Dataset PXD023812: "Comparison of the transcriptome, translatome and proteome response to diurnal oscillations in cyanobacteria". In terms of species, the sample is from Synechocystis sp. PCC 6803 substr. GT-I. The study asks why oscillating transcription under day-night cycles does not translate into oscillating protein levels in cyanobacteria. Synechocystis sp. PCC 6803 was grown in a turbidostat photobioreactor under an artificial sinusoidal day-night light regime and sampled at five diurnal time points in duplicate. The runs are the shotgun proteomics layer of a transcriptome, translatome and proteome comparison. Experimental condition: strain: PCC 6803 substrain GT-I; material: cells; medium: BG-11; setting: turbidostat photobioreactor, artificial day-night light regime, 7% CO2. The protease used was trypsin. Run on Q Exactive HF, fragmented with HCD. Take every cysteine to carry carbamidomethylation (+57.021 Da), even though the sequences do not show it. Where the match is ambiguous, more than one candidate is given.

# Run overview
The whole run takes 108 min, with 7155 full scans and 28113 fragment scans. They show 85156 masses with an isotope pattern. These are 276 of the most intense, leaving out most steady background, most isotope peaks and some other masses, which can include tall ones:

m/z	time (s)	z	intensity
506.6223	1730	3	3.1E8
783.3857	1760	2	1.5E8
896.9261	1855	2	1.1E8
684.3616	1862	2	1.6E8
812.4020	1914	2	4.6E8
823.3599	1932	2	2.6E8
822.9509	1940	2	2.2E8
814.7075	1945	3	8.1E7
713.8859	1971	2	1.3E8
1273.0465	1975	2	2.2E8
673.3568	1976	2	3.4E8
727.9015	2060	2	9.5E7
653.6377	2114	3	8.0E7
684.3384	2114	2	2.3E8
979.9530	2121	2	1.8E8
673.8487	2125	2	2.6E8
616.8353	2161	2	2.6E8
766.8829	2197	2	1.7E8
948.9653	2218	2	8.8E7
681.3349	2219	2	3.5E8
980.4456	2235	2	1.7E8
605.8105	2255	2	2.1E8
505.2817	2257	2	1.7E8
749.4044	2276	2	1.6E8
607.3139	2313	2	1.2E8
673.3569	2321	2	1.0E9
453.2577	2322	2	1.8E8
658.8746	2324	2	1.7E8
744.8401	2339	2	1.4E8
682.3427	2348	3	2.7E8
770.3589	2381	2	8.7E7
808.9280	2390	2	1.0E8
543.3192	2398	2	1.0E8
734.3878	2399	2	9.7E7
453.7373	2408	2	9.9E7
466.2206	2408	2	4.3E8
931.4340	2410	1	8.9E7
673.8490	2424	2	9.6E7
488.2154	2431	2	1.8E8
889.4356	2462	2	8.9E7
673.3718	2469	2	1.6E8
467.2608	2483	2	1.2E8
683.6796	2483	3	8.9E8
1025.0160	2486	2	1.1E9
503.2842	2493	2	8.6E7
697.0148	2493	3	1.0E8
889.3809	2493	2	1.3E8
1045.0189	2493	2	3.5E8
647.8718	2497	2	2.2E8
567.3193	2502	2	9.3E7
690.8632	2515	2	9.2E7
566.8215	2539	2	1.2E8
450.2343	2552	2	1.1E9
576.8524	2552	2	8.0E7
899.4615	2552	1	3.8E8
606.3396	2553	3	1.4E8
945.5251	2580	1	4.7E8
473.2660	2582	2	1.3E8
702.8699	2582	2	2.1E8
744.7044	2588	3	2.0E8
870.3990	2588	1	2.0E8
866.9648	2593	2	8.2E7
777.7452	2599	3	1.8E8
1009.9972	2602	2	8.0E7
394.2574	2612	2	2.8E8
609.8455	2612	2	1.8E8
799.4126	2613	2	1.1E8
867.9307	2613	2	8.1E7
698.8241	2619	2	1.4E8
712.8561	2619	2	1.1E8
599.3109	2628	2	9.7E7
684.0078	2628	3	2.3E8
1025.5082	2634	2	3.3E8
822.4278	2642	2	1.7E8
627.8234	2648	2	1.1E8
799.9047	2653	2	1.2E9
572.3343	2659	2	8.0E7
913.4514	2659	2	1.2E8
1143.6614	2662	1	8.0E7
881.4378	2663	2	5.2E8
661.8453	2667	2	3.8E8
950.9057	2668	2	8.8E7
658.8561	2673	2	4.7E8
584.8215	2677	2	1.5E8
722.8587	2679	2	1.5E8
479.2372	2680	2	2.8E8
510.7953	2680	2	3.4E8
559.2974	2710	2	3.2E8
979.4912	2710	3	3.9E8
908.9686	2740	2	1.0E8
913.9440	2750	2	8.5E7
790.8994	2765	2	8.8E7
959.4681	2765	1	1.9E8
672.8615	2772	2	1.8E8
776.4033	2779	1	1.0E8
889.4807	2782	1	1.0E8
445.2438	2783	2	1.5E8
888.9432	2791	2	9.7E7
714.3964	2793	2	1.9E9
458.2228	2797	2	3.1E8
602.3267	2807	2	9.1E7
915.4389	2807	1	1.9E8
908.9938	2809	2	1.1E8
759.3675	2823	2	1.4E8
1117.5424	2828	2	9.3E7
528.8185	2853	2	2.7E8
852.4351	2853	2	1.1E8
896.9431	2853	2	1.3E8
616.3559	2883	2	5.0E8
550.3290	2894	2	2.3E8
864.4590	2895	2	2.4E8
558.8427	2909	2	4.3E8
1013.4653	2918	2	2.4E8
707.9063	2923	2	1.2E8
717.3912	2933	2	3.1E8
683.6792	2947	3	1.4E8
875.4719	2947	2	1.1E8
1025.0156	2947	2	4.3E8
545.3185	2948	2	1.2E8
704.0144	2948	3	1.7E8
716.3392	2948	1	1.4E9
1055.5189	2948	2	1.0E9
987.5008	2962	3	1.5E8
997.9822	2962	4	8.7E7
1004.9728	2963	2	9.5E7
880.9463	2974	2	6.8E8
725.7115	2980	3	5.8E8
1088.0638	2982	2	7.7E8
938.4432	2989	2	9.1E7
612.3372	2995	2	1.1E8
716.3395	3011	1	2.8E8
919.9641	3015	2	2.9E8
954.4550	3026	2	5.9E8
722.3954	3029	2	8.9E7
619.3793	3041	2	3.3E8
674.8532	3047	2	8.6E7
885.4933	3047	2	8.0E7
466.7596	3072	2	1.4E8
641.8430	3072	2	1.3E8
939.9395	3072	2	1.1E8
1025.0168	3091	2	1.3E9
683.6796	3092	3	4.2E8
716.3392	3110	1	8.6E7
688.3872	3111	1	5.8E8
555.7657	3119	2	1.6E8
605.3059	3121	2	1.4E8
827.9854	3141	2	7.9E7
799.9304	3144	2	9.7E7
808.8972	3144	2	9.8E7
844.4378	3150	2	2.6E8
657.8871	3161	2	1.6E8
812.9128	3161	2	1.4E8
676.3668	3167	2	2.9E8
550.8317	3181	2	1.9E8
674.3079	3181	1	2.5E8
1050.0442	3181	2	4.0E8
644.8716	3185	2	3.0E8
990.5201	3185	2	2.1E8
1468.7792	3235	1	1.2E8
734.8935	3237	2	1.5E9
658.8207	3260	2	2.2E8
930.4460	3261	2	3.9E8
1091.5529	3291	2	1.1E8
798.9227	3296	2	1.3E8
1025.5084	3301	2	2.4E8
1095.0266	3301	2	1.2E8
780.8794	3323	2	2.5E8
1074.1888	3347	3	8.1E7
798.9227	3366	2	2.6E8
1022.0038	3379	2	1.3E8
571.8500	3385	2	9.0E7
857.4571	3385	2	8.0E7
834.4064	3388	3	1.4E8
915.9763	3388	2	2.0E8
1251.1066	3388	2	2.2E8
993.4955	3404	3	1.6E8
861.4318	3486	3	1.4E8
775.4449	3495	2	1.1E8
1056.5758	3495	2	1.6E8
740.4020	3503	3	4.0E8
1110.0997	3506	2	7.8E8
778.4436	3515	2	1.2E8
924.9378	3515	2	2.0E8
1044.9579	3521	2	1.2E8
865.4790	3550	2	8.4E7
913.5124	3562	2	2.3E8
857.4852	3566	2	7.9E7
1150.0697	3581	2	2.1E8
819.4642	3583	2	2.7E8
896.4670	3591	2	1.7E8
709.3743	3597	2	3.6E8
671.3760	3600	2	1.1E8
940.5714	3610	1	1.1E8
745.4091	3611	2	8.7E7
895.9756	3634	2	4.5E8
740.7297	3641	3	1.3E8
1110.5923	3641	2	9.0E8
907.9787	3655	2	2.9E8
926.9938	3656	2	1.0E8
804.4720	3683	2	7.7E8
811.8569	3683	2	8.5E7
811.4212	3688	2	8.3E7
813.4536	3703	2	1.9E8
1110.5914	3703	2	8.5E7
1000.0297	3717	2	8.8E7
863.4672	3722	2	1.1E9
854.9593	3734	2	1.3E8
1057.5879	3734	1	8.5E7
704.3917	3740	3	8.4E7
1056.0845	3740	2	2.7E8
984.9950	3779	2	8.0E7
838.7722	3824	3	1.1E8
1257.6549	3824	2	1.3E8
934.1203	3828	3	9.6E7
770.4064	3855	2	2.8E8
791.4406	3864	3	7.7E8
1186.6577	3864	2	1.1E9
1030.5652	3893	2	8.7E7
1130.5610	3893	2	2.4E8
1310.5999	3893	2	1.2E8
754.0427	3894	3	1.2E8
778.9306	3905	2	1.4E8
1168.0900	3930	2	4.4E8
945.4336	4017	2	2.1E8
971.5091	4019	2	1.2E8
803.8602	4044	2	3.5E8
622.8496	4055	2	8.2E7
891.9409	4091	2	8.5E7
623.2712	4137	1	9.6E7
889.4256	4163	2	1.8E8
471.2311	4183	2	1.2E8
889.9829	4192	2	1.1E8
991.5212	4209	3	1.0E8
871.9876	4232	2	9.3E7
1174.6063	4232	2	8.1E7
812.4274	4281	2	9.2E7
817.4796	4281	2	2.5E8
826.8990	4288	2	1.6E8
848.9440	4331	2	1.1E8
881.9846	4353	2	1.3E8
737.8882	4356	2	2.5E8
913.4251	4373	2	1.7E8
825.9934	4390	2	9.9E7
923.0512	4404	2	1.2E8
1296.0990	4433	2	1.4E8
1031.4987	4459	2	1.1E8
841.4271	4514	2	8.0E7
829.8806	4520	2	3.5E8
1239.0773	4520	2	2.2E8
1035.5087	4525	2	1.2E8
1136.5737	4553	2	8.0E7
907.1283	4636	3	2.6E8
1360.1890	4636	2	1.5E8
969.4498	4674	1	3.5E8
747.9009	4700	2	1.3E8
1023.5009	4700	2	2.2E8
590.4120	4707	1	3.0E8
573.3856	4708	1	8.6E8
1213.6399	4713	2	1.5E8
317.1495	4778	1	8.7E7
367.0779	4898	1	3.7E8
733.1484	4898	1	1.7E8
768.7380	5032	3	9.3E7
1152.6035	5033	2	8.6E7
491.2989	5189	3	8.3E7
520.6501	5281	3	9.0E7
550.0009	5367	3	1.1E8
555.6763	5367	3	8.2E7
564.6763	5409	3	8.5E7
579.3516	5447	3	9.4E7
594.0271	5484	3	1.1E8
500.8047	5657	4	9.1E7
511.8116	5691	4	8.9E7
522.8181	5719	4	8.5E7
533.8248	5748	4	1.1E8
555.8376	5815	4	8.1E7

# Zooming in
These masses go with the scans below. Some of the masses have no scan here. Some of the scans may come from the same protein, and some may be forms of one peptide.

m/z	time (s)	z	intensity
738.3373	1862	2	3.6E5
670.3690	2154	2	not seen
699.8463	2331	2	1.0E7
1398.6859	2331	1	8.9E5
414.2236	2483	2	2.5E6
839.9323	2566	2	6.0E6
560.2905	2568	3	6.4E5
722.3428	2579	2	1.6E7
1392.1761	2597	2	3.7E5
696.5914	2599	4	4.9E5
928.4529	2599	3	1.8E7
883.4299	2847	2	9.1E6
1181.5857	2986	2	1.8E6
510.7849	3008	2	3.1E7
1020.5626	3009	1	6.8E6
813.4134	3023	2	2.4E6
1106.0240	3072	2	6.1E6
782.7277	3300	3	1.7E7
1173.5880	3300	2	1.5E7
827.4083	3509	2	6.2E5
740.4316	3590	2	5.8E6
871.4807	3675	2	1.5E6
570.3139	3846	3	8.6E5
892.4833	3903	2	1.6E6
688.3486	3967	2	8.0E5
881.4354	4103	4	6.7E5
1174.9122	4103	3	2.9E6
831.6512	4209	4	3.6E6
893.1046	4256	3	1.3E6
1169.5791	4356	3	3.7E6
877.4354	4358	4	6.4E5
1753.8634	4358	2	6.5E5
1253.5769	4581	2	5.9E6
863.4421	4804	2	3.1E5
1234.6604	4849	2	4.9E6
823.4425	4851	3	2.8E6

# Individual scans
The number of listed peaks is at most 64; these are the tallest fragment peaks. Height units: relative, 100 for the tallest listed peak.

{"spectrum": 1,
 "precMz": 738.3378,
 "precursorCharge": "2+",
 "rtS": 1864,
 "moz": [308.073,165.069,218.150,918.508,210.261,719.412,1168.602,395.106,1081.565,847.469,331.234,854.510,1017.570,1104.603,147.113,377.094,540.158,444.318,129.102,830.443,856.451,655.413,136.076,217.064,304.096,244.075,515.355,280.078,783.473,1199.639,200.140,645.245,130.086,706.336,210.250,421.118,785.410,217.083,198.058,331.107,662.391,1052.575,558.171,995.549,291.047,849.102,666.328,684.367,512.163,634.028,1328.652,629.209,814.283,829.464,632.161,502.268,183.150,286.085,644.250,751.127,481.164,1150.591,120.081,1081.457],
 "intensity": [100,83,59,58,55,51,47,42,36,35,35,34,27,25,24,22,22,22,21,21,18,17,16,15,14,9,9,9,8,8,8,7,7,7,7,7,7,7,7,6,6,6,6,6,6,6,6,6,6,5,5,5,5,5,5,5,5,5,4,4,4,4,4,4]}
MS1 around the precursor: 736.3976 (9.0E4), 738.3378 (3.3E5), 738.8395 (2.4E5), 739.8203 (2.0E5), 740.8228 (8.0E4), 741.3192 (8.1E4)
Annotated peaks: 308.073 = b2, 218.150 = y2, 918.508 = y9, 719.412 = y7, 1168.602 = y11, 395.106 = b3, 1081.565 = y10, 847.469 = y8, 331.234 = y3, 854.510 = y9-CH4SO, 1017.570 = y10-CH4SO, 1104.603 = y11-CH4SO, 147.113 = y1, 377.094 = b3-H2O, 540.158 = b4-H2O, 444.318 = y4, 129.102 = y1-H2O, 830.443 = y8-NH3, 655.413 = y7-CH4SO, 136.076 = imm(Y), 244.075 = b2-CH4SO, 515.355 = y5, 280.078 = a2, 783.473 = y8-CH4SO, 200.140 = y2-H2O, 130.086 = y1-NH3, 706.336 = precursor-CH4SO++, 331.107 = b3-CH4SO, 662.391 = y6, 558.171 = b4, 629.209 = b5, 814.283 = b7, 1150.591 = y11-H2O
Candidate: M(+15.99)CSYAQGM(+15.99)ALIAK (99%)
From: 6-phosphogluconate dehydrogenase, decarboxylating (gnd, P52208)

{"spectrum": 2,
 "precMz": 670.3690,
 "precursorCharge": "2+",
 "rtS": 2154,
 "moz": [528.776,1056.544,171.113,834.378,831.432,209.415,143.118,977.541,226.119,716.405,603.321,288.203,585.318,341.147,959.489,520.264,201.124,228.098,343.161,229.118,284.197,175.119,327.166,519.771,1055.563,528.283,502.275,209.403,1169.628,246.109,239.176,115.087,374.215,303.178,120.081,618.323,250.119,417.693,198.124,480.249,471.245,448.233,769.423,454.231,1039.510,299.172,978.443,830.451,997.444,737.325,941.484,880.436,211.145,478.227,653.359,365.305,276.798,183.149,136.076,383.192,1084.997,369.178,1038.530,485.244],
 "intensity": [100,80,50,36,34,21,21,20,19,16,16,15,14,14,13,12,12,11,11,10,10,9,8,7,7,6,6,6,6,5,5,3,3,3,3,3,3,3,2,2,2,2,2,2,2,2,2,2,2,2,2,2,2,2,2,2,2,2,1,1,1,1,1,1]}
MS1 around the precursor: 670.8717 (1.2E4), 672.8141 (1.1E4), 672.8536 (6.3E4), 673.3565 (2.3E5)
Annotated peaks: 528.776 = y9++, 1056.544 = y9, 171.113 = b2, 831.432 = y7, 143.118 = a2, 226.119 = int PQ, 716.405 = y6, 603.321 = y5, 585.318 = y10++, 341.147 = int PQN(+0.98), 959.489 = y8, 520.264 = y9-NH3++, 201.124 = int N(+0.98)L-CO, 229.118 = int N(+0.98)L, 284.197 = b3, 175.119 = y1, 519.771 = y9-H2O++, 502.275 = y4, 1169.628 = y10, 374.215 = y3, 303.178 = y2, 198.124 = int PQ-CO, 480.249 = y8++, 471.245 = y8-H2O++, 454.231 = int LPQN(+0.98), 1039.510 = y9-NH3, 941.484 = y8-H2O, 211.145 = int LP, 183.149 = int LP-CO, 1038.530 = y9-H2O, 485.244 = y4-NH3
Candidate: AVLPQN(+0.98)LTQAQR (98%)
From: 6-phosphogluconate dehydrogenase, decarboxylating (gnd, P52208)

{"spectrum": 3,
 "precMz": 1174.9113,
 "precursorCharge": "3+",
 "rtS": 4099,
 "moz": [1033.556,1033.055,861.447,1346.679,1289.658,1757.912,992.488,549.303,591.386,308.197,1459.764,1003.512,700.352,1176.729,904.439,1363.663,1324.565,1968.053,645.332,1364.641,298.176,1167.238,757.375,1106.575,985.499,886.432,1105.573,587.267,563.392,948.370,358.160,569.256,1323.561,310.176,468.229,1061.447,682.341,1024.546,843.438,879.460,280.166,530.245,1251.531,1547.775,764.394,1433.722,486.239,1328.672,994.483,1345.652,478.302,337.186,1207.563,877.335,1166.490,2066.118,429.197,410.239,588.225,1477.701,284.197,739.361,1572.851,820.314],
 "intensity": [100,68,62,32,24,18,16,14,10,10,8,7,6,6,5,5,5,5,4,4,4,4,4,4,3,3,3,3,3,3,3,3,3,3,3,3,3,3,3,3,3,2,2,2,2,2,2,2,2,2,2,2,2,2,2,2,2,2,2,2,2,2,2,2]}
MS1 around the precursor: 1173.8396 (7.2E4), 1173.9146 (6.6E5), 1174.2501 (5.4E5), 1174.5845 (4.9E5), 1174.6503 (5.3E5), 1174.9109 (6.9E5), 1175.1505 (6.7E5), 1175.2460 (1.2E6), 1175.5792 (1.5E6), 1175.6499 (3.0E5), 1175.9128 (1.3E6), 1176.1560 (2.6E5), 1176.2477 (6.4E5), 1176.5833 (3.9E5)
Annotated peaks: 861.447 = y9, 1346.679 = y14, 1289.658 = y13, 992.488 = y10, 549.303 = y5, 1459.764 = y15, 1003.512 = b10, 700.352 = b7, 904.439 = b9, 1363.663 = b14, 645.332 = y13++, 298.176 = int PSL, 757.375 = b8, 985.499 = b10-H2O, 886.432 = b9-H2O, 1105.573 = y11, 587.267 = b6, 358.160 = b3, 569.256 = b6-H2O, 310.176 = y2, 682.341 = b7-H2O, 843.438 = y9-H2O, 280.166 = int PSL-H2O, 530.245 = b5, 1547.775 = y33++, 764.394 = y8, 1328.672 = y14-H2O, 1345.652 = b14-H2O, 1207.563 = b12, 429.197 = b4, 739.361 = b8-H2O, 1572.851 = y16
Candidate: DLEATGLGFVGM(+15.99)GVSGGEEGALLGPSLMPGGTPAAYK (99%)
From: 6-phosphogluconate dehydrogenase, decarboxylating (gnd, P52208)
Probably mixed in: LGIPPLPLNAQQTTELCELLK/2 at m/z 1174.65, with 284.197 = b3, 478.302 = b5, 591.386 = b6, 1106.575 = y9, 1757.912 = y15, 1968.053 = y17

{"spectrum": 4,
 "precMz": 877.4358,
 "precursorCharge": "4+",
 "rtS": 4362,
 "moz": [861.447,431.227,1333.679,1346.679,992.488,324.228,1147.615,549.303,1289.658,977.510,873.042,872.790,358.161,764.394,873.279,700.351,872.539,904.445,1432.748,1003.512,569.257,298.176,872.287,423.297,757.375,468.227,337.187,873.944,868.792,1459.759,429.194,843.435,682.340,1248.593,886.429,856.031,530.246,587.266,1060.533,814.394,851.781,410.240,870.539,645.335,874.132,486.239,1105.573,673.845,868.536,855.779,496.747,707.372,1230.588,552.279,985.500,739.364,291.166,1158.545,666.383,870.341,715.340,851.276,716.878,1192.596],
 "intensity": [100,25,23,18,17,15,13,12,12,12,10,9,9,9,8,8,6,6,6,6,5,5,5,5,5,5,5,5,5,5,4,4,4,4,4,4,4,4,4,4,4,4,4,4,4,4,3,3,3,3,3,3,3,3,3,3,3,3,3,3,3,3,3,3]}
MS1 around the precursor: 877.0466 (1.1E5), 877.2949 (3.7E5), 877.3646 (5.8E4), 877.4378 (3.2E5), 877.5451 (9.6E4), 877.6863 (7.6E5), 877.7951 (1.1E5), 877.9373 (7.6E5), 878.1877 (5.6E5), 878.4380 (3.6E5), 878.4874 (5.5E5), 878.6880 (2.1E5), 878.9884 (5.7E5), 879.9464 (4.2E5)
Against scan 3, this peptide measures about 16.00 Da lighter. Recurring here: scan 3's y8, y9, y10, y11, y13, y13++, y14 and y15.
Annotated peaks: 861.447 = y9, 431.227 = y9++, 1346.679 = y14, 992.488 = y10, 549.303 = y5, 1289.658 = y13, 358.161 = b3, 764.394 = y8, 700.351 = b7, 904.445 = b9, 1003.512 = b10, 569.257 = b6-H2O, 298.176 = int PSL, 757.375 = b8, 1459.759 = y15, 429.194 = b4, 843.435 = y9-H2O, 682.340 = b7-H2O, 1248.593 = b13, 886.429 = b9-H2O, 530.246 = b5, 587.266 = b6, 1060.533 = b11, 645.335 = y13++, 1105.573 = y11, 673.845 = y14++, 496.747 = y10++, 707.372 = y7, 1230.588 = b13-H2O, 985.500 = b10-H2O, 739.364 = b8-H2O, 1192.596 = y12
Candidate: DLEATGLGFVGMGVSGGEEGALLGPSLMPGGTPAAYK (99%)
From: 6-phosphogluconate dehydrogenase, decarboxylating (gnd, P52208)

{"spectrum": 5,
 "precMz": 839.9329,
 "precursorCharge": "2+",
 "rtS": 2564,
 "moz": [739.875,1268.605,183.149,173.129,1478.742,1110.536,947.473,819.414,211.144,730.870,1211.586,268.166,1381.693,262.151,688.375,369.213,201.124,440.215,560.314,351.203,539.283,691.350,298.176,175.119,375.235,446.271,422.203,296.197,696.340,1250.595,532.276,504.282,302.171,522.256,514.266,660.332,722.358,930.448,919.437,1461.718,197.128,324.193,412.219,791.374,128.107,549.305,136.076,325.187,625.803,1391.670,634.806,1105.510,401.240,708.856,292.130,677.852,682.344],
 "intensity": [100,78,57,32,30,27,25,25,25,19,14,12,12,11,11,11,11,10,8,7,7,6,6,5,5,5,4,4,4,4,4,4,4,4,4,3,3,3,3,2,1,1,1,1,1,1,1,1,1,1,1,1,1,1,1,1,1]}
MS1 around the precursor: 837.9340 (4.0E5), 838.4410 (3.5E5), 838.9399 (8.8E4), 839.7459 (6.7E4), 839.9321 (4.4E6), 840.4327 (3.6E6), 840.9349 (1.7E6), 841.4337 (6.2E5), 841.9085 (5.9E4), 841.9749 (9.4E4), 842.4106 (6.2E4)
Annotated peaks: 739.875 = y13++, 1268.605 = y11, 183.149 = int PI-CO, 173.129 = a2, 1478.742 = y13, 1110.536 = y9, 947.473 = y8, 819.414 = y7, 211.144 = int PI, 730.870 = y13-H2O++, 1211.586 = y10, 268.166 = int PIG, 1381.693 = y12, 262.151 = y2, 688.375 = y6, 369.213 = int PIGT, 201.124 = b2, 560.314 = y5, 691.350 = y12++, 298.176 = b3, 175.119 = y1, 375.235 = y3, 446.271 = y4, 1250.595 = y11-H2O, 532.276 = int PIGTY, 660.332 = int PIGTYQ, 930.448 = y8-NH3, 1461.718 = y13-NH3, 197.128 = int VP, 136.076 = imm(Y), 625.803 = y11-H2O++, 634.806 = y11++, 292.130 = int YQ, 682.344 = y12-H2O++
Candidate: TVPIGTYQMQNALSR (99%)
From: Membrane protein (pilM, P74186)

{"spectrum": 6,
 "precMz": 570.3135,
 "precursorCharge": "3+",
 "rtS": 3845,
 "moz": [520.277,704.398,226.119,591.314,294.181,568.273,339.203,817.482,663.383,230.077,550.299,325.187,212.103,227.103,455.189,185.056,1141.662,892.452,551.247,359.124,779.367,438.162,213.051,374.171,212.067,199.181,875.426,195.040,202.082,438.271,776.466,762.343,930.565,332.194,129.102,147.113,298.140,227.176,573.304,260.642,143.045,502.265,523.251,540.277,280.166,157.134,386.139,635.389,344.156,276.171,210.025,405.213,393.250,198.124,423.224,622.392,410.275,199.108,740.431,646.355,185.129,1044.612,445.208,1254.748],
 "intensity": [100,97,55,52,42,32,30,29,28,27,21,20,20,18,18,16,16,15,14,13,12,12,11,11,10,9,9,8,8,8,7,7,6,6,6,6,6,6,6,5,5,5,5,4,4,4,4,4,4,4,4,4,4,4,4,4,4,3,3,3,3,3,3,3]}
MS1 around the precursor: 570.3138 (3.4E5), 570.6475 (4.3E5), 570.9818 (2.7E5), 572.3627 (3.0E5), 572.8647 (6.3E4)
Annotated peaks: 520.277 = y4, 704.398 = y6, 226.119 = int PQ, 591.314 = y5, 294.181 = y2, 568.273 = b5, 339.203 = int PQL, 817.482 = y7, 663.383 = int PQLPNL, 230.077 = b2, 550.299 = int PQLPN, 325.187 = int LPN, 212.103 = int NP, 227.103 = int PE, 455.189 = b4, 1141.662 = y10, 892.452 = b8, 551.247 = b5-NH3, 779.367 = b7, 438.162 = b4-NH3, 213.051 = b2-NH3, 374.171 = int PEF, 212.067 = b2-H2O, 199.181 = int LL-CO, 875.426 = b8-NH3, 202.082 = a2, 438.271 = int LPNL, 762.343 = b7-NH3, 930.565 = y8, 129.102 = y1-H2O, 147.113 = y1, 298.140 = int APE, 227.176 = int LL, 573.304 = y5-H2O, 260.642 = y4++, 502.265 = y4-H2O, 540.277 = a5, 157.134 = int LA-CO, 276.171 = y2-H2O, 405.213 = y3-H2O, 198.124 = int PQ-CO, 423.224 = y3, 622.392 = int PNLLLA, 199.108 = int PE-CO, 740.431 = y13++, 185.129 = int LA, 1044.612 = y9, 445.208 = int APEF, 1254.748 = y11
Candidate: DNPQLPNLLLAPEFK (99%)
From: 6-phosphogluconate dehydrogenase, decarboxylating (gnd, P52208)

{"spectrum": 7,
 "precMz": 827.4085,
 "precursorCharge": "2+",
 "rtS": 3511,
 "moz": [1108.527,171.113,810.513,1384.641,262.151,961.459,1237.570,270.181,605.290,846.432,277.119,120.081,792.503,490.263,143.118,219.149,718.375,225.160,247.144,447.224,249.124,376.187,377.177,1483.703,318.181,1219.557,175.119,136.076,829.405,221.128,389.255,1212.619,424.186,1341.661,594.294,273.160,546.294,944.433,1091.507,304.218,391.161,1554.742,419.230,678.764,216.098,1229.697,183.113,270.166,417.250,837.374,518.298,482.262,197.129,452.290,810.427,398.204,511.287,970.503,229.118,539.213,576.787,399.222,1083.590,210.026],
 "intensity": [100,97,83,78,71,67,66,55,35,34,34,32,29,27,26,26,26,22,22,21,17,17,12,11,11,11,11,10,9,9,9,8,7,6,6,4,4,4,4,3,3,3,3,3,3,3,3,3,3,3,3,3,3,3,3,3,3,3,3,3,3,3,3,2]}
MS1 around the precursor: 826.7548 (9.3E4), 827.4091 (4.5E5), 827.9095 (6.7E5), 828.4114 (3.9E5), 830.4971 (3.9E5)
Annotated peaks: 1108.527 = y9, 171.113 = b2, 1384.641 = y11, 262.151 = y2, 961.459 = y8, 1237.570 = y10, 270.181 = b3, 605.290 = y5, 846.432 = y7, 277.119 = int FE, 120.081 = imm(F), 490.263 = y4, 143.118 = a2, 219.149 = int VF-CO, 718.375 = y6, 247.144 = int VF, 447.224 = int AVFE, 249.124 = int FE-CO, 376.187 = int VFE, 377.177 = y3, 1483.703 = y12, 318.181 = int AVF, 1219.557 = y10-H2O, 175.119 = y1, 829.405 = y7-NH3, 389.255 = a4, 424.186 = int FEF, 546.294 = b5, 944.433 = y8-NH3, 1091.507 = y9-NH3, 391.161 = int FDQ, 1554.742 = y13, 417.250 = b4, 518.298 = a5, 229.118 = int LD, 539.213 = int FEFD
Candidate: VAVFEFDQLDLDSR (99%)
From: Sll1049 protein (sll1049, P72653)

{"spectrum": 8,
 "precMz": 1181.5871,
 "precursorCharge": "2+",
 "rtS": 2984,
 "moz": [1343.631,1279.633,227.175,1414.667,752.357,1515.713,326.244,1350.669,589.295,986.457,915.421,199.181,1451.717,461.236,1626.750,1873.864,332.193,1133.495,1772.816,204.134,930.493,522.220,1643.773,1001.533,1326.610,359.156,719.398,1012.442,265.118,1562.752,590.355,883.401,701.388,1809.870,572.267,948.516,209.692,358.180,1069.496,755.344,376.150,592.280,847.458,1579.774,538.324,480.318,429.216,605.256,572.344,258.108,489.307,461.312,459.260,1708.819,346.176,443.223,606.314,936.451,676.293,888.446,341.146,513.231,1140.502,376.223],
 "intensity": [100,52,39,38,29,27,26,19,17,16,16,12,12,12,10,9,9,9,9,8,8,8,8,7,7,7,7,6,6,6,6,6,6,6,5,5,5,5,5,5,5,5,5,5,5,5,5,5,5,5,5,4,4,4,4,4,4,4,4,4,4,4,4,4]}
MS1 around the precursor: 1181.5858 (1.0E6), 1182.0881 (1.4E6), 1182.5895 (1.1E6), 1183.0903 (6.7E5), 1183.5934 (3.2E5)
Annotated peaks: 1343.631 = y11, 1279.633 = y11-CH4SO, 227.175 = b2, 1414.667 = y12, 752.357 = y6, 1515.713 = y13, 326.244 = b3, 1350.669 = y12-CH4SO, 589.295 = y5, 986.457 = y8, 915.421 = y7, 199.181 = a2, 1451.717 = y13-CH4SO, 461.236 = y4, 1626.750 = y14-NH3, 1873.864 = y16, 332.193 = y3, 1133.495 = y9, 1772.816 = y15, 204.134 = y2, 930.493 = b8-H2O, 522.220 = int YTEQ, 1643.773 = y14, 1001.533 = b9-H2O, 1326.610 = y11-NH3, 359.156 = int TEQ, 719.398 = b6, 265.118 = int YT, 590.355 = b5, 701.388 = b6-H2O, 1809.870 = y16-CH4SO, 572.267 = y5-NH3, 358.180 = int PLM(+15.99), 1069.496 = y9-CH4SO, 755.344 = int PLM(+15.99)AYY, 592.280 = int PLM(+15.99)AY, 847.458 = b7, 1579.774 = y14-CH4SO, 429.216 = int APLM(+15.99), 572.344 = b5-H2O, 258.108 = int EQ, 489.307 = b4, 461.312 = a4, 1708.819 = y15-CH4SO, 443.223 = y4-H2O, 341.146 = int TEQ-H2O, 376.223 = int LVY
Candidate: LLVYTEQTAPLM(+15.99)AYYQEQGK (99%)
From: Adenylate kinase 1 (adk1, P73302)

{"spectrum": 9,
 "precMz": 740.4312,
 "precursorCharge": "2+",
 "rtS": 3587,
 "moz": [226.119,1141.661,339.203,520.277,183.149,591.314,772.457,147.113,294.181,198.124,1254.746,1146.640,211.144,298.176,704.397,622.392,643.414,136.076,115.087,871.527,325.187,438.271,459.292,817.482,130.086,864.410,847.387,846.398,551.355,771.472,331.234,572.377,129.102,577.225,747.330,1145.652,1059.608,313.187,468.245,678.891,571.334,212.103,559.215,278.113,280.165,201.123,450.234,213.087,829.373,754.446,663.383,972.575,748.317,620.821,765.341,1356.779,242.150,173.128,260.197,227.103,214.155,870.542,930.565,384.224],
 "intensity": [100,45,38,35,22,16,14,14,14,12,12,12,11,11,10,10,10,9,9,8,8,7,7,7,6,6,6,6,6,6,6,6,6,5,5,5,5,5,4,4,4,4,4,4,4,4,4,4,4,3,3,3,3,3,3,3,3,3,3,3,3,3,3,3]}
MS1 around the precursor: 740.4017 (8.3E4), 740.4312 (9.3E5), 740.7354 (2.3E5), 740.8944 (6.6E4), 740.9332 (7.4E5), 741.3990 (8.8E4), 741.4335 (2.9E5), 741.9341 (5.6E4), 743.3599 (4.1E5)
Against scan 6, this peptide measures about 229.07 Da lighter. Shared peaks include that scan's y2, y4, y5, y6, y7, y8, y10 and y11. Shifted by that mass: scan 6's b4 to 226.119 (b2 here), b5 to 339.203 (b3 here), b8 to 663.383 (b6 here).
Annotated peaks: 226.119 = b2, 1141.661 = y10, 339.203 = b3, 520.277 = y4, 183.149 = int LP-CO, 591.314 = y5, 147.113 = y1, 294.181 = y2, 198.124 = a2, 1254.746 = y11, 211.144 = int LP, 704.397 = y6, 622.392 = int PNLLLA, 325.187 = int LPN, 438.271 = int LPNL, 817.482 = y7, 130.086 = y1-NH3, 551.355 = int PNLLL, 129.102 = y1-H2O, 571.334 = y10++, 212.103 = int PN, 663.383 = b6, 242.150 = int QL, 227.103 = int PE, 214.155 = int QL-CO, 930.565 = y8
Candidate: PQLPNLLLAPEFK (99%)
From: 6-phosphogluconate dehydrogenase, decarboxylating (gnd, P52208)

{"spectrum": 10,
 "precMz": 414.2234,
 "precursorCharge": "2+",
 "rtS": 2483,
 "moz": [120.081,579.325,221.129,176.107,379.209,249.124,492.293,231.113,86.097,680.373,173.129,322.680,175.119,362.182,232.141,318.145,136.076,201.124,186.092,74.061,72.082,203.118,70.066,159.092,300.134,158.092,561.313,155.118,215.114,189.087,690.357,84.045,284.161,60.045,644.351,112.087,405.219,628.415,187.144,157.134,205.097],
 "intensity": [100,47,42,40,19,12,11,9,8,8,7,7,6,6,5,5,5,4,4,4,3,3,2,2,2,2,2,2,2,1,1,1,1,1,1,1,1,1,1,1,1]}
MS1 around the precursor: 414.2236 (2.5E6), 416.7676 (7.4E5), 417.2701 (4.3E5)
Annotated peaks: 120.081 = imm(F), 579.325 = y5, 221.129 = a2, 379.209 = y3, 249.124 = b2, 492.293 = y4, 231.113 = b2-H2O, 86.097 = imm(L/I), 680.373 = y6, 173.129 = int SL-CO, 175.119 = y1, 362.182 = y3-NH3, 232.141 = y2, 318.145 = b3-H2O, 201.124 = int SL, 74.061 = imm(T), 158.092 = y1-NH3, 561.313 = y5-H2O, 215.114 = y2-NH3, 189.087 = int TS, 60.045 = imm(S), 112.087 = imm(R-NH3), 405.219 = precursor-H2O++, 205.097 = int FG
Candidate: FTSLFGR (99%)
From: Membrane protein (pilM, P74186)

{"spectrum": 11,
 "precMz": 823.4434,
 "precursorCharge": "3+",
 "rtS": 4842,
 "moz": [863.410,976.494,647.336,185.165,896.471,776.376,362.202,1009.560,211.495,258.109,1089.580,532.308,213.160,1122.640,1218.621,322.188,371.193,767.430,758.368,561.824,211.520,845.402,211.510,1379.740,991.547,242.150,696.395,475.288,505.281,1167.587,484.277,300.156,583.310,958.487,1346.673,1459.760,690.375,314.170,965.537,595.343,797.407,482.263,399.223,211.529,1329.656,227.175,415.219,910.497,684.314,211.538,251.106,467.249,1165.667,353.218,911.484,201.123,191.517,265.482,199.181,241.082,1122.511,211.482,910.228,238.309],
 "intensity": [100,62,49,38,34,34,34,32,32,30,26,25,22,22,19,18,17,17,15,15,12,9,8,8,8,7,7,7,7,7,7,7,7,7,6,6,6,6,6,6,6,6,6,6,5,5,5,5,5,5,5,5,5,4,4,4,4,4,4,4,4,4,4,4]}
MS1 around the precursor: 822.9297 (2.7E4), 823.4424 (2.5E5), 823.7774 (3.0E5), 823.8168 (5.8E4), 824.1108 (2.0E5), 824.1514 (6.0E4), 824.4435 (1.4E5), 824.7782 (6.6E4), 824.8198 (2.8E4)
Annotated peaks: 863.410 = y8, 976.494 = y9, 647.336 = y6, 185.165 = a2, 896.471 = b9, 776.376 = y7, 362.202 = y3, 1009.560 = b10, 258.109 = int QE, 1089.580 = y10, 532.308 = y5, 213.160 = b2, 1122.640 = b11, 1218.621 = y11, 371.193 = int IQE, 767.430 = b8, 758.368 = y7-H2O, 845.402 = y8-H2O, 1379.740 = b13, 991.547 = b10-H2O, 242.150 = int IQ, 696.395 = b7, 475.288 = y4, 484.277 = int EIIQ, 583.310 = b6, 958.487 = y9-H2O, 1346.673 = y12, 1459.760 = y13, 314.170 = int LAE, 595.343 = int PALAEI, 482.263 = int PALAE, 1329.656 = y12-NH3, 227.175 = int II, 415.219 = b4, 353.218 = int PALA, 201.123 = int LS, 199.181 = int II-CO
Candidate: IVDSPALAEIIQELLSEN(+0.98)GINTK (99%)
From: Membrane protein (pilM, P74186)

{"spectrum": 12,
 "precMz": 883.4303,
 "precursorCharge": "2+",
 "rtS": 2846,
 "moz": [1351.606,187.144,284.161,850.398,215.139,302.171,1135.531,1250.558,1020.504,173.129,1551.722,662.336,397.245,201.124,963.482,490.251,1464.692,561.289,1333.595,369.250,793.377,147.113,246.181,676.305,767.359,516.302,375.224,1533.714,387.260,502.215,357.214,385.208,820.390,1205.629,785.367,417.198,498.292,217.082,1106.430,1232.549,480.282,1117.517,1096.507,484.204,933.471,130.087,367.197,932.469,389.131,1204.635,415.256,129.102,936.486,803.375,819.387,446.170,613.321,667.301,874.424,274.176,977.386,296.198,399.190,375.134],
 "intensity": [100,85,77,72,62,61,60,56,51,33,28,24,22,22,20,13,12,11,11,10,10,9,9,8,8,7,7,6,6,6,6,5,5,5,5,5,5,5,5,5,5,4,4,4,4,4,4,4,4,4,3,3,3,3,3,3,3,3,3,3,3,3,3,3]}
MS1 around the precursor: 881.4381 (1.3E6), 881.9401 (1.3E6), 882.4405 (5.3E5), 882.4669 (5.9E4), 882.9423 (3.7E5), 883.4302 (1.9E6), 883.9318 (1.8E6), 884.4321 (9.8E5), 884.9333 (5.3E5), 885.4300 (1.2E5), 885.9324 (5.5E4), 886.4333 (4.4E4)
Annotated peaks: no ion series assigned
Candidate: unassigned

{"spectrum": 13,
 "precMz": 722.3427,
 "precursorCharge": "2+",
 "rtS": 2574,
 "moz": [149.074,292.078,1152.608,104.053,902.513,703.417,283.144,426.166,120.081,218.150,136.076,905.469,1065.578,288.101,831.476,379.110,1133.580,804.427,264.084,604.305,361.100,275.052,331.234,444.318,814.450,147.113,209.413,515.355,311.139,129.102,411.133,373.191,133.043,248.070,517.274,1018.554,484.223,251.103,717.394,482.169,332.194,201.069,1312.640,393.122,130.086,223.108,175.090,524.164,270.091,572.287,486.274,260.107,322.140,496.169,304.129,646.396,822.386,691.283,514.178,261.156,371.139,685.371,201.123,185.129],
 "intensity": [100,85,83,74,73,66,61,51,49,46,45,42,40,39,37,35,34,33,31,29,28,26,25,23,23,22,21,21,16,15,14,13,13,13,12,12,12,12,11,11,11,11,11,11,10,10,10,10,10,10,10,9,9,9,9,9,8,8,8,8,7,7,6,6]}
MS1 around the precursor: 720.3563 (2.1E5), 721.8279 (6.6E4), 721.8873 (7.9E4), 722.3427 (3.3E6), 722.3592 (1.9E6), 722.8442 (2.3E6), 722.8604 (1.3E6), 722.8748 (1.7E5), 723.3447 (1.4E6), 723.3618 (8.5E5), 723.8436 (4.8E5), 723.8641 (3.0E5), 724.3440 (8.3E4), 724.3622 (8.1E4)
Against scan 1, the neutral mass is about 31.99 Da lighter. Shared peaks include that scan's y1, y2, y3, y4 and y5.
Annotated peaks: 292.078 = b2, 1152.608 = y11, 104.053 = imm(M), 902.513 = y9, 703.417 = y7, 218.150 = y2, 136.076 = imm(Y), 1065.578 = y10, 831.476 = y8, 379.110 = b3, 264.084 = a2, 361.100 = b3-H2O, 331.234 = y3, 444.318 = y4, 814.450 = y8-NH3, 147.113 = y1, 515.355 = y5, 129.102 = y1-H2O, 411.133 = int CSY, 373.191 = int GMAL, 133.043 = imm(C(cam)), 248.070 = int CS, 251.103 = int SY, 482.169 = int CSYA, 1312.640 = y12, 393.122 = int CSY-H2O, 130.086 = y1-NH3, 223.108 = int SY-CO, 524.164 = b4-H2O, 260.107 = int GMA, 322.140 = int SYA, 304.129 = int SYA-H2O, 646.396 = y6, 201.123 = y2-NH3, 185.129 = int AL
Candidate: MCSYAQGMALIAK (99%)
From: 6-phosphogluconate dehydrogenase, decarboxylating (gnd, P52208)
Probably mixed in: FYDLTSISGQANK/2 at m/z 722.36, with 261.156 = y2, 311.139 = b2, 332.194 = y3, 426.166 = b3, 517.274 = y5, 604.305 = y6, 717.394 = y7, 804.427 = y8, 905.469 = y9, 1018.554 = y10, 1133.580 = y11

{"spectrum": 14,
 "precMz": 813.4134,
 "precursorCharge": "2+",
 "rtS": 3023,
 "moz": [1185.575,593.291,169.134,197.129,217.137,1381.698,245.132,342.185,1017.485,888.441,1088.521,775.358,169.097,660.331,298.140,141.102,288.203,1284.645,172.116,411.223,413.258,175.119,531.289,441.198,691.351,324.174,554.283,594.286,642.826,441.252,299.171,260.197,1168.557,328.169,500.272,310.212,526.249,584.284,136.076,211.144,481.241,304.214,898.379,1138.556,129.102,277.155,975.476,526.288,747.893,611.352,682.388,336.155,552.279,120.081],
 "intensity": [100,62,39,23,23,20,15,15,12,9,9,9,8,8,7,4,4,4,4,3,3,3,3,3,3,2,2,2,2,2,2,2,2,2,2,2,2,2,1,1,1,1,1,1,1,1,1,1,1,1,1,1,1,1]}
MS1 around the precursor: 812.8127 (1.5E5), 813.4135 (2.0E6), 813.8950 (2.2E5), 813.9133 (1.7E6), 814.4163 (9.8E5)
Annotated peaks: 1185.575 = y10, 593.291 = y10++, 169.134 = int PV-CO, 197.129 = int PV, 217.137 = a2, 1381.698 = y12, 245.132 = b2, 342.185 = b3, 1017.485 = y8, 888.441 = y7, 1088.521 = y9, 775.358 = y6, 169.097 = int PA, 660.331 = y5, 298.140 = int PAE, 141.102 = int PA-CO, 288.203 = y2, 1284.645 = y11, 411.223 = int PAEL, 413.258 = a4, 175.119 = y1, 531.289 = y4, 691.351 = y12++, 324.174 = b3-H2O, 642.826 = y11++, 441.252 = b4, 1168.557 = y10-NH3, 310.212 = int LPV, 526.249 = int PAELD, 584.284 = y10-H2O++, 211.144 = int LP, 747.893 = y13++
Candidate: MLPVPAELDENELR (99%)
From: Membrane protein (pilM, P74186)

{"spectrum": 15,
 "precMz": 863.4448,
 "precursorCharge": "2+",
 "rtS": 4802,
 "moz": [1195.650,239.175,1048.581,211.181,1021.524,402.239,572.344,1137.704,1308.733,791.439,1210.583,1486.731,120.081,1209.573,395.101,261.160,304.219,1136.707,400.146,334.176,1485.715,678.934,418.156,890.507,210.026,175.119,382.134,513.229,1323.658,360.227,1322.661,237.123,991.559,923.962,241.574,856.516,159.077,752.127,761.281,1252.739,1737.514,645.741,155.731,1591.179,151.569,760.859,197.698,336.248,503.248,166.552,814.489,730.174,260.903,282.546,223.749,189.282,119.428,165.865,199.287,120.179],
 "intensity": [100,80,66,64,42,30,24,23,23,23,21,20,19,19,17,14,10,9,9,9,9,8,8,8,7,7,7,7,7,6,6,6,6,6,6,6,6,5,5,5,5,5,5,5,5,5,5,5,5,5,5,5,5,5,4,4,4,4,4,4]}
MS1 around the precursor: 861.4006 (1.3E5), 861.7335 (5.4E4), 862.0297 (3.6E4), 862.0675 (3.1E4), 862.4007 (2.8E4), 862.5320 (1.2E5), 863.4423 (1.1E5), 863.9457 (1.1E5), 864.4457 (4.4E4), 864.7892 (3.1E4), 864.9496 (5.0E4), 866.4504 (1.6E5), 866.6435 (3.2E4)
Annotated peaks: 1195.650 = y10, 1048.581 = y9, 1308.733 = y11, 791.439 = y6, 1210.583 = b12, 120.081 = imm(F), 400.146 = b5-H2O, 418.156 = b5, 890.507 = y7, 175.119 = y1, 513.229 = b6-H2O, 1323.658 = b13, 991.559 = y8
Candidate: GN(+0.98)SSAIFGTVFQLLDR (95%)
From: LlaI.2 protein (llaI.2, P72665)

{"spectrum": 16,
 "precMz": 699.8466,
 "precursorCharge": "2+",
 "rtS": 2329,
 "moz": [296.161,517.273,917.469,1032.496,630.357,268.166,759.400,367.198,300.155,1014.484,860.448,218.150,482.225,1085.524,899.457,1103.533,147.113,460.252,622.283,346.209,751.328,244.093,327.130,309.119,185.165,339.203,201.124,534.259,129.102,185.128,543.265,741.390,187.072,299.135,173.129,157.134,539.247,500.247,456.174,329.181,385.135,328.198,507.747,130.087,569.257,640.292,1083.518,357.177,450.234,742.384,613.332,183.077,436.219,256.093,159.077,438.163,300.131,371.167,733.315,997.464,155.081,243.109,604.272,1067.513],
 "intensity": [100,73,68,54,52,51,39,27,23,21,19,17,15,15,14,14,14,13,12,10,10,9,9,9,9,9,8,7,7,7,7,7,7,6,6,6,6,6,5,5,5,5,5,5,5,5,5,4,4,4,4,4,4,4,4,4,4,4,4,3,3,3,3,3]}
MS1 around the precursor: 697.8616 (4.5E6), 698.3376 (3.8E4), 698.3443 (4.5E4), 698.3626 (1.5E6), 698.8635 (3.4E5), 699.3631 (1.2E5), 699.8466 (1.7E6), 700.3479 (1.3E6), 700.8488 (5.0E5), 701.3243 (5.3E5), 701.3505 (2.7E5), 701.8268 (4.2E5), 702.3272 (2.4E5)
Annotated peaks: 296.161 = b3, 517.273 = y5, 917.469 = y9, 1032.496 = y10, 630.357 = y6, 268.166 = a3, 759.400 = y7, 367.198 = b4, 300.155 = int IAD, 1014.484 = y10-H2O, 860.448 = y8, 218.150 = y2, 482.225 = b5, 1085.524 = y11-H2O, 899.457 = y9-H2O, 1103.533 = y11, 147.113 = y1, 460.252 = y4, 622.283 = b7-H2O, 346.209 = y3, 751.328 = b8-H2O, 244.093 = int ADG, 339.203 = a4, 201.124 = y2-NH3, 129.102 = y1-H2O, 185.128 = int AI, 543.265 = y11-H2O++, 741.390 = y7-H2O, 187.072 = int AD, 157.134 = int AI-CO, 539.247 = b6, 500.247 = y5-NH3, 329.181 = y3-NH3, 328.198 = y3-H2O, 507.747 = y10-H2O++, 130.087 = y1-NH3, 640.292 = b7, 357.177 = int IADG, 450.234 = y9-H2O++, 613.332 = y6-NH3, 183.077 = b2, 159.077 = int GT, 300.131 = int GNQ, 371.167 = int GNQA, 155.081 = a2, 243.109 = int NQ
Candidate: (-17.03)-QAIADGTELGNQAK (99%)
From: Adenylate kinase 1 (adk1, P73302)

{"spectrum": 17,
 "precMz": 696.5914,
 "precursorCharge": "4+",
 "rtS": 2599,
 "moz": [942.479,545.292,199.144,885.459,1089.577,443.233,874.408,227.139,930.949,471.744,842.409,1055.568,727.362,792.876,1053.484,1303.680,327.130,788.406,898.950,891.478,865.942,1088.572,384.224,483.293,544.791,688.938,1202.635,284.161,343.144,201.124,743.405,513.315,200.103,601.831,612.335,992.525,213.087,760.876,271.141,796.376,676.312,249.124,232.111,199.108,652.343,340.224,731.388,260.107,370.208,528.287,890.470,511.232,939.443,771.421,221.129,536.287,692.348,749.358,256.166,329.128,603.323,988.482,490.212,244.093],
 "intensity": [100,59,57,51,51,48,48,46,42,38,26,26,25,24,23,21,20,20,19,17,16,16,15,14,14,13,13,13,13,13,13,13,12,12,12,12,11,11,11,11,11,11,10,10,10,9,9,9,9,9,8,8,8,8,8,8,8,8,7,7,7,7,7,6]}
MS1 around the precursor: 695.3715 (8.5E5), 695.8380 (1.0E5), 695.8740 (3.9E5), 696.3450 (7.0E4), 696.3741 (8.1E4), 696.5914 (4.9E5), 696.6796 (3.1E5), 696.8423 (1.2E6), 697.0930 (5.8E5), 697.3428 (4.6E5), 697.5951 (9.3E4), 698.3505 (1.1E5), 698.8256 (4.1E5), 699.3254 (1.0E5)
Annotated peaks: 942.479 = y10, 885.459 = y9, 443.233 = y9++, 471.744 = y10++, 1055.568 = y11, 727.362 = b7, 1053.484 = b10, 1303.680 = y13, 327.130 = int PDN, 788.406 = y8, 865.942 = y17++, 384.224 = b4, 483.293 = b5, 1202.635 = y12, 201.124 = int VT, 200.103 = int AQ, 612.335 = b6, 213.087 = int DP, 271.141 = int AAQ, 676.312 = int PACVTF, 249.124 = int TF, 232.111 = int CV-CO, 652.343 = y13++, 731.388 = y7, 260.107 = int CV, 370.208 = int AAQV, 528.287 = y11++, 939.443 = b9, 221.129 = int TF-CO, 256.166 = b3, 329.128 = int PAC, 603.323 = y5
Candidate: IAAQVEDPDNPACVTFIGPGGAGHYVK (99%)
From: 6-phosphogluconate dehydrogenase, decarboxylating (gnd, P52208)

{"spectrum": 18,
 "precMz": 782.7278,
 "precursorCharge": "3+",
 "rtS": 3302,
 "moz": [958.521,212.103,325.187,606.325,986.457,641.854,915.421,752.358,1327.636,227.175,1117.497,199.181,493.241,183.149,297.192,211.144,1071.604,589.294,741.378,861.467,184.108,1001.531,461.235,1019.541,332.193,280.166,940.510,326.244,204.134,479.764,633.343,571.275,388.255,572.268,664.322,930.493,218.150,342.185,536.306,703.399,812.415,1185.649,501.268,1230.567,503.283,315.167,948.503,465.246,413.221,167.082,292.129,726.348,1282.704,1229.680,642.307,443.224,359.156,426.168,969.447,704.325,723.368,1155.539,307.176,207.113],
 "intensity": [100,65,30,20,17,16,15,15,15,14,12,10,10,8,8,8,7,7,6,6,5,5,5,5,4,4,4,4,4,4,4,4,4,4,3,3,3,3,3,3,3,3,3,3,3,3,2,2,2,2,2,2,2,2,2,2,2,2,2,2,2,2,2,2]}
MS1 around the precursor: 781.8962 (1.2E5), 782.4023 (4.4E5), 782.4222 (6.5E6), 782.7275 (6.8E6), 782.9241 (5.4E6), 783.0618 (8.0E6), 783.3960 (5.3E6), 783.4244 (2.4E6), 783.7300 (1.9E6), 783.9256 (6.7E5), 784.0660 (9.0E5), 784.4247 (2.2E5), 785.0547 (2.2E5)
Relative to scan 8, this peptide measures about 16.00 Da lighter. The peaks in common include scan 8's b3, y2, y3, y4, y5, y6, y7 and y8. Moved by the same mass: that scan's y9 to 1117.497, y11 to 1327.636.
Annotated peaks: 986.457 = y8, 915.421 = y7, 752.358 = y6, 1327.636 = y11, 227.175 = b2, 1117.497 = y9, 199.181 = a2, 589.294 = y5, 1001.531 = b9-H2O, 461.235 = y4, 1019.541 = b9, 332.193 = y3, 326.244 = b3, 204.134 = y2, 572.268 = y5-NH3, 664.322 = y11++, 930.493 = b8-H2O, 342.185 = int PLM, 315.167 = y3-NH3, 948.503 = b8, 413.221 = int APLM, 1229.680 = b11, 443.224 = y4-H2O, 359.156 = int TEQ
Candidate: LLVYTEQTAPLMAYYQEQGK (99%)
From: Adenylate kinase 1 (adk1, P73302)

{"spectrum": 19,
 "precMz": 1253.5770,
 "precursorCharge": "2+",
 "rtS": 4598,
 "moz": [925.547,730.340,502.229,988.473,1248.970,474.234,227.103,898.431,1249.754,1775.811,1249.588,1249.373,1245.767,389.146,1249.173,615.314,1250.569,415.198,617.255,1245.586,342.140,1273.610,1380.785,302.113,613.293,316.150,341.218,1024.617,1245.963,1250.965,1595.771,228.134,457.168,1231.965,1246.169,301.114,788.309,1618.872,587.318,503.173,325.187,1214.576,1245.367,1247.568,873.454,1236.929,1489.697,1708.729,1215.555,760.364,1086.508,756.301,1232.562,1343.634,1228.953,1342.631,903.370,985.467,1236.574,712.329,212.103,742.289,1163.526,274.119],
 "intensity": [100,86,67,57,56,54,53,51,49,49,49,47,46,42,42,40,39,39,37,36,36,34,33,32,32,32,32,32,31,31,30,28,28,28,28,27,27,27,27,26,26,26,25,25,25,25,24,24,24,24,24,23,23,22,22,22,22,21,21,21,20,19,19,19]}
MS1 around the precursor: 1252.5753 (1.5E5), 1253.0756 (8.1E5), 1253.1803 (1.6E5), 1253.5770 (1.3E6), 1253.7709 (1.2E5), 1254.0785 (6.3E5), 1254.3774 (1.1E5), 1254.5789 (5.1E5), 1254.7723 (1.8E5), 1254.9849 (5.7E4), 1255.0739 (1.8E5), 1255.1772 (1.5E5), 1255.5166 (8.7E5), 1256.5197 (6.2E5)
Annotated peaks: no ion series assigned
Candidate: no confident match

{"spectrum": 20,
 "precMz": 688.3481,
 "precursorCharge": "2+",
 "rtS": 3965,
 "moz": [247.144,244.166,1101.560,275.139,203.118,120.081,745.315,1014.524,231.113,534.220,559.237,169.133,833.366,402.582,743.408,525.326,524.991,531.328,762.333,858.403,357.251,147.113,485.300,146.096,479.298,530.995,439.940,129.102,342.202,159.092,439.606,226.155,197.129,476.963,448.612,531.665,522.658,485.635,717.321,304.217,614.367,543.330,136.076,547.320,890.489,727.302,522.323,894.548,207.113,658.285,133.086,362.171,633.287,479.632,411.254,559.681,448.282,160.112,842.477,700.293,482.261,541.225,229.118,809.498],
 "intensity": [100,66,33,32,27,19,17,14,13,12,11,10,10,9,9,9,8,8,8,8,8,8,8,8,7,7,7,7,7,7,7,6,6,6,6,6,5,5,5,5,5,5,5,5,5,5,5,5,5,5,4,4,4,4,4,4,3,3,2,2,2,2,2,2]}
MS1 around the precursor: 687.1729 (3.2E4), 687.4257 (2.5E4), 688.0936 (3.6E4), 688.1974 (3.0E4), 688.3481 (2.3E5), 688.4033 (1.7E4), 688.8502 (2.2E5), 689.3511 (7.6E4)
Annotated peaks: 247.144 = a2, 244.166 = y2, 1101.560 = y10, 275.139 = b2, 120.081 = imm(F), 1014.524 = y9, 534.220 = b5, 833.366 = b8, 743.408 = y6, 762.333 = b7, 357.251 = y3, 147.113 = y1, 129.102 = y1-H2O, 159.092 = imm(W), 226.155 = y2-H2O, 614.367 = y5, 543.330 = y4, 362.171 = b3, 633.287 = b6, 842.477 = y7, 229.118 = int VE
Candidate: (+26.02)-TFSGDVEAWIPK (85%); alternatively something else (15%)
From: 6-phosphogluconate dehydrogenase, decarboxylating (gnd, P52208)

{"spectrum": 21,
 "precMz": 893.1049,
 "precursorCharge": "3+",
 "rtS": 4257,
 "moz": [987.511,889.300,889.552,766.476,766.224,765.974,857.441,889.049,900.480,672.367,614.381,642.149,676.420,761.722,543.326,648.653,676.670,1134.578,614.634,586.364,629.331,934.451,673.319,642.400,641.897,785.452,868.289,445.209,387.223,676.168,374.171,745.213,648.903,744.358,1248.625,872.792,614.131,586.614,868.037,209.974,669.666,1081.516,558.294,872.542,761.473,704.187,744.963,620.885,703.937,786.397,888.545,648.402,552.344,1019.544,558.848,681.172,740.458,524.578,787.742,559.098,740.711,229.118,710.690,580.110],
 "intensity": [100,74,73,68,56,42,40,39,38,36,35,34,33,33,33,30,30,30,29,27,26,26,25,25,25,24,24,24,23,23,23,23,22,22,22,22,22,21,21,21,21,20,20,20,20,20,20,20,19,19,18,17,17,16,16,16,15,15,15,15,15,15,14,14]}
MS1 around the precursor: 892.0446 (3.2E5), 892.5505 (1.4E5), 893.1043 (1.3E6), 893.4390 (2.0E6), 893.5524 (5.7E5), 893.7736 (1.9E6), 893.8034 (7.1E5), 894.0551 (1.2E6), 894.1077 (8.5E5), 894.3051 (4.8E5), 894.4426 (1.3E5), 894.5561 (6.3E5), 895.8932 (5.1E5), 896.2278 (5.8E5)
Annotated peaks: 987.511 = y9, 857.441 = b8, 900.480 = y8, 672.367 = y6, 543.326 = y5, 1134.578 = y10, 629.331 = int PFEALA, 673.319 = b6, 785.452 = y7, 445.209 = int PFEA, 387.223 = y4, 374.171 = int PFE, 1248.625 = y11, 558.294 = int PFEAL, 786.397 = b7, 229.118 = b2
Candidate: IDPFEALAIDTDQNFSDIERPSLA (99%)
From: Membrane protein (pilM, P74186)

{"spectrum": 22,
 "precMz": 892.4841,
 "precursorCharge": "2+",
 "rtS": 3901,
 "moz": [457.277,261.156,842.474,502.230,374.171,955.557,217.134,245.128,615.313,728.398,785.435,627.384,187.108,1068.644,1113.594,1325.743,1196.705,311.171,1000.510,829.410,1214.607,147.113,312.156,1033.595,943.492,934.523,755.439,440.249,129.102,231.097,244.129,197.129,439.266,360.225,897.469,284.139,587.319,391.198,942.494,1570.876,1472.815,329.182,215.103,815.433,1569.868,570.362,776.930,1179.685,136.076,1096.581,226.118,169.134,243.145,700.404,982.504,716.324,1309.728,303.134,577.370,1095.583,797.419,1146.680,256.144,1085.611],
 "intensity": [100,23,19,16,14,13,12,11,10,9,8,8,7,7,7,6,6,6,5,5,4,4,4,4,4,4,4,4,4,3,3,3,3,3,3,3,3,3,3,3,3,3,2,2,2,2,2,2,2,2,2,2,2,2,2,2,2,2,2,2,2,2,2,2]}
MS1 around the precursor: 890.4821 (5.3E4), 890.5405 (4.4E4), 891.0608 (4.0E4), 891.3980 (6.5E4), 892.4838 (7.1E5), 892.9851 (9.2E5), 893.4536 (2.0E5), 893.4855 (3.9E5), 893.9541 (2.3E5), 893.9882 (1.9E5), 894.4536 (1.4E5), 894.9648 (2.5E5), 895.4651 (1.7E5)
Annotated peaks: 457.277 = y4, 261.156 = y2, 842.474 = y8, 502.230 = int PFEQ, 374.171 = int PFE, 955.557 = y9, 217.134 = int PF-CO, 245.128 = int PF, 615.313 = int PFEQL, 728.398 = y13-NH3++, 785.435 = y14++, 627.384 = y6, 187.108 = a2, 1068.644 = y10, 1325.743 = y12, 1196.705 = y11, 311.171 = int PVN, 829.410 = b7, 1214.607 = b11, 147.113 = y1, 312.156 = b3, 755.439 = y7, 440.249 = y4-NH3, 129.102 = y1-H2O, 244.129 = y2-NH3, 197.129 = int VP, 439.266 = y4-H2O, 360.225 = y3, 942.494 = b8, 1570.876 = y14 isotope, 1472.815 = y13, 329.182 = int LSQ, 215.103 = b2, 1569.868 = y14, 570.362 = y5, 776.930 = y14-NH3++, 1179.685 = y11-NH3, 169.134 = int VP-CO, 243.145 = y2-H2O, 716.324 = b6
Candidate: DVPFEQLLSQGIPVNK (99%)
From: Sll1049 protein (sll1049, P72653)

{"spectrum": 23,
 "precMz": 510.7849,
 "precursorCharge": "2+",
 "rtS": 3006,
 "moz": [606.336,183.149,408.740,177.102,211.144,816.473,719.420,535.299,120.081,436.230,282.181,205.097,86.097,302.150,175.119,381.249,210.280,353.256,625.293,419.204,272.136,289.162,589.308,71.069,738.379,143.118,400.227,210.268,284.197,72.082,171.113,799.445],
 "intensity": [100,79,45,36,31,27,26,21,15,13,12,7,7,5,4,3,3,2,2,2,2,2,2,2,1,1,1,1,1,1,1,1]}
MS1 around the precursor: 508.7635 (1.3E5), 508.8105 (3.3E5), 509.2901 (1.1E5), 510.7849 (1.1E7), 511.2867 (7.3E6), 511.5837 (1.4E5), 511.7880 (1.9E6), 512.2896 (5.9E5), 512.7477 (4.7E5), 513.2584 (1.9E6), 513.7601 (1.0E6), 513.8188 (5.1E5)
Annotated peaks: 606.336 = y5, 183.149 = int PI-CO, 408.740 = y7++, 177.102 = a2, 211.144 = int PI, 816.473 = y7, 719.420 = y6, 535.299 = y4, 120.081 = imm(F), 436.230 = y3, 282.181 = int PIA, 205.097 = b2, 86.097 = imm(L/I), 302.150 = b3, 175.119 = y1, 381.249 = int PIAV, 419.204 = y3-NH3, 272.136 = y2-NH3, 289.162 = y2, 589.308 = y5-NH3, 143.118 = int AV-CO, 400.227 = y7-NH3++, 284.197 = int IAV, 72.082 = imm(V), 171.113 = int AV, 799.445 = y7-NH3
Candidate: GFPIAVFNR (99%)
From: 6-phosphogluconate dehydrogenase, decarboxylating (gnd, P52208)

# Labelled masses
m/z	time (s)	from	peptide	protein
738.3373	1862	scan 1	M(+15.99)CSYAQGM(+15.99)ALIAK	gnd
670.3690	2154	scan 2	AVLPQN(+0.98)LTQAQR	gnd
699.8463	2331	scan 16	(-17.03)-QAIADGTELGNQAK	adk1
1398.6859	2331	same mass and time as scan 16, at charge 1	(-17.03)-QAIADGTELGNQAK	adk1
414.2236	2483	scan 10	FTSLFGR	pilM
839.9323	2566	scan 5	TVPIGTYQMQNALSR	pilM
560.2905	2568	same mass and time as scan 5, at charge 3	TVPIGTYQMQNALSR	pilM
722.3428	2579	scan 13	MCSYAQGMALIAK	gnd
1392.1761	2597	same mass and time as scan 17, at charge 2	IAAQVEDPDNPACVTFIGPGGAGHYVK	gnd
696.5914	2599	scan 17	IAAQVEDPDNPACVTFIGPGGAGHYVK	gnd
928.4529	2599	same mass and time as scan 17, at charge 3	IAAQVEDPDNPACVTFIGPGGAGHYVK	gnd
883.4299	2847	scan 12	unassigned	-
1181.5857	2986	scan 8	LLVYTEQTAPLM(+15.99)AYYQEQGK	adk1
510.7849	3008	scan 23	GFPIAVFNR	gnd
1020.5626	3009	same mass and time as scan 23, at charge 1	GFPIAVFNR	gnd
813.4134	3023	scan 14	MLPVPAELDENELR	pilM
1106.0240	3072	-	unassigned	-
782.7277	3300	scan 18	LLVYTEQTAPLMAYYQEQGK	adk1
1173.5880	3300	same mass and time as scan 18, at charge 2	LLVYTEQTAPLMAYYQEQGK	adk1
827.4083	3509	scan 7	VAVFEFDQLDLDSR	Sll1049 protein (P72653)
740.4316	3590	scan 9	PQLPNLLLAPEFK	gnd
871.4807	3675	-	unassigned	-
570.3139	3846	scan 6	DNPQLPNLLLAPEFK	gnd
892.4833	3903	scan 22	DVPFEQLLSQGIPVNK	Sll1049 protein (P72653)
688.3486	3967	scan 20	(+26.02)-TFSGDVEAWIPK	gnd
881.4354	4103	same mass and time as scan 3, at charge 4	DLEATGLGFVGM(+15.99)GVSGGEEGALLGPSLMPGGTPAAYK	gnd
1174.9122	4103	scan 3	DLEATGLGFVGM(+15.99)GVSGGEEGALLGPSLMPGGTPAAYK	gnd
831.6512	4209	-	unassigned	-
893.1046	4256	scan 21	IDPFEALAIDTDQNFSDIERPSLA	pilM
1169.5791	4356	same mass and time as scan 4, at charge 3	DLEATGLGFVGMGVSGGEEGALLGPSLMPGGTPAAYK	gnd
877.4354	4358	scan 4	DLEATGLGFVGMGVSGGEEGALLGPSLMPGGTPAAYK	gnd
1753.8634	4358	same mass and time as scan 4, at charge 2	DLEATGLGFVGMGVSGGEEGALLGPSLMPGGTPAAYK	gnd
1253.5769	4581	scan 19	unassigned	-
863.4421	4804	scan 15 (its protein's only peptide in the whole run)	GN(+0.98)SSAIFGTVFQLLDR	llaI.2 (rests on one peptide)
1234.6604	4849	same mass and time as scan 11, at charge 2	IVDSPALAEIIQELLSEN(+0.98)GINTK	pilM
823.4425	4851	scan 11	IVDSPALAEIIQELLSEN(+0.98)GINTK	pilM

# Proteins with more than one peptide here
- Scans 1, 2, 3, 4, 6, 9, 13, 17, 20 and 23: 8 peptides of 6-phosphogluconate dehydrogenase, decarboxylating (gnd, P52208). These scans cover residues 33-41, 122-158, 167-193, 321-332, 342-354, 392-406 and 446-457 of its 482 residues.
- Scans 5, 10, 11, 14 and 21: 5 peptides of Membrane protein (pilM, P74186). These scans cover residues 5-11, 57-79, 94-107, 223-237 and 334-357 of its 367 residues.
- Scans 7 and 22: 2 peptides of Sll1049 protein (sll1049, P72653). These scans cover residues 316-329 and 520-535 of its 564 residues.
- Scans 8, 16 and 18: 2 peptides of Adenylate kinase 1 (adk1, P73302). These scans cover residues 41-54 and 145-164 of its 187 residues.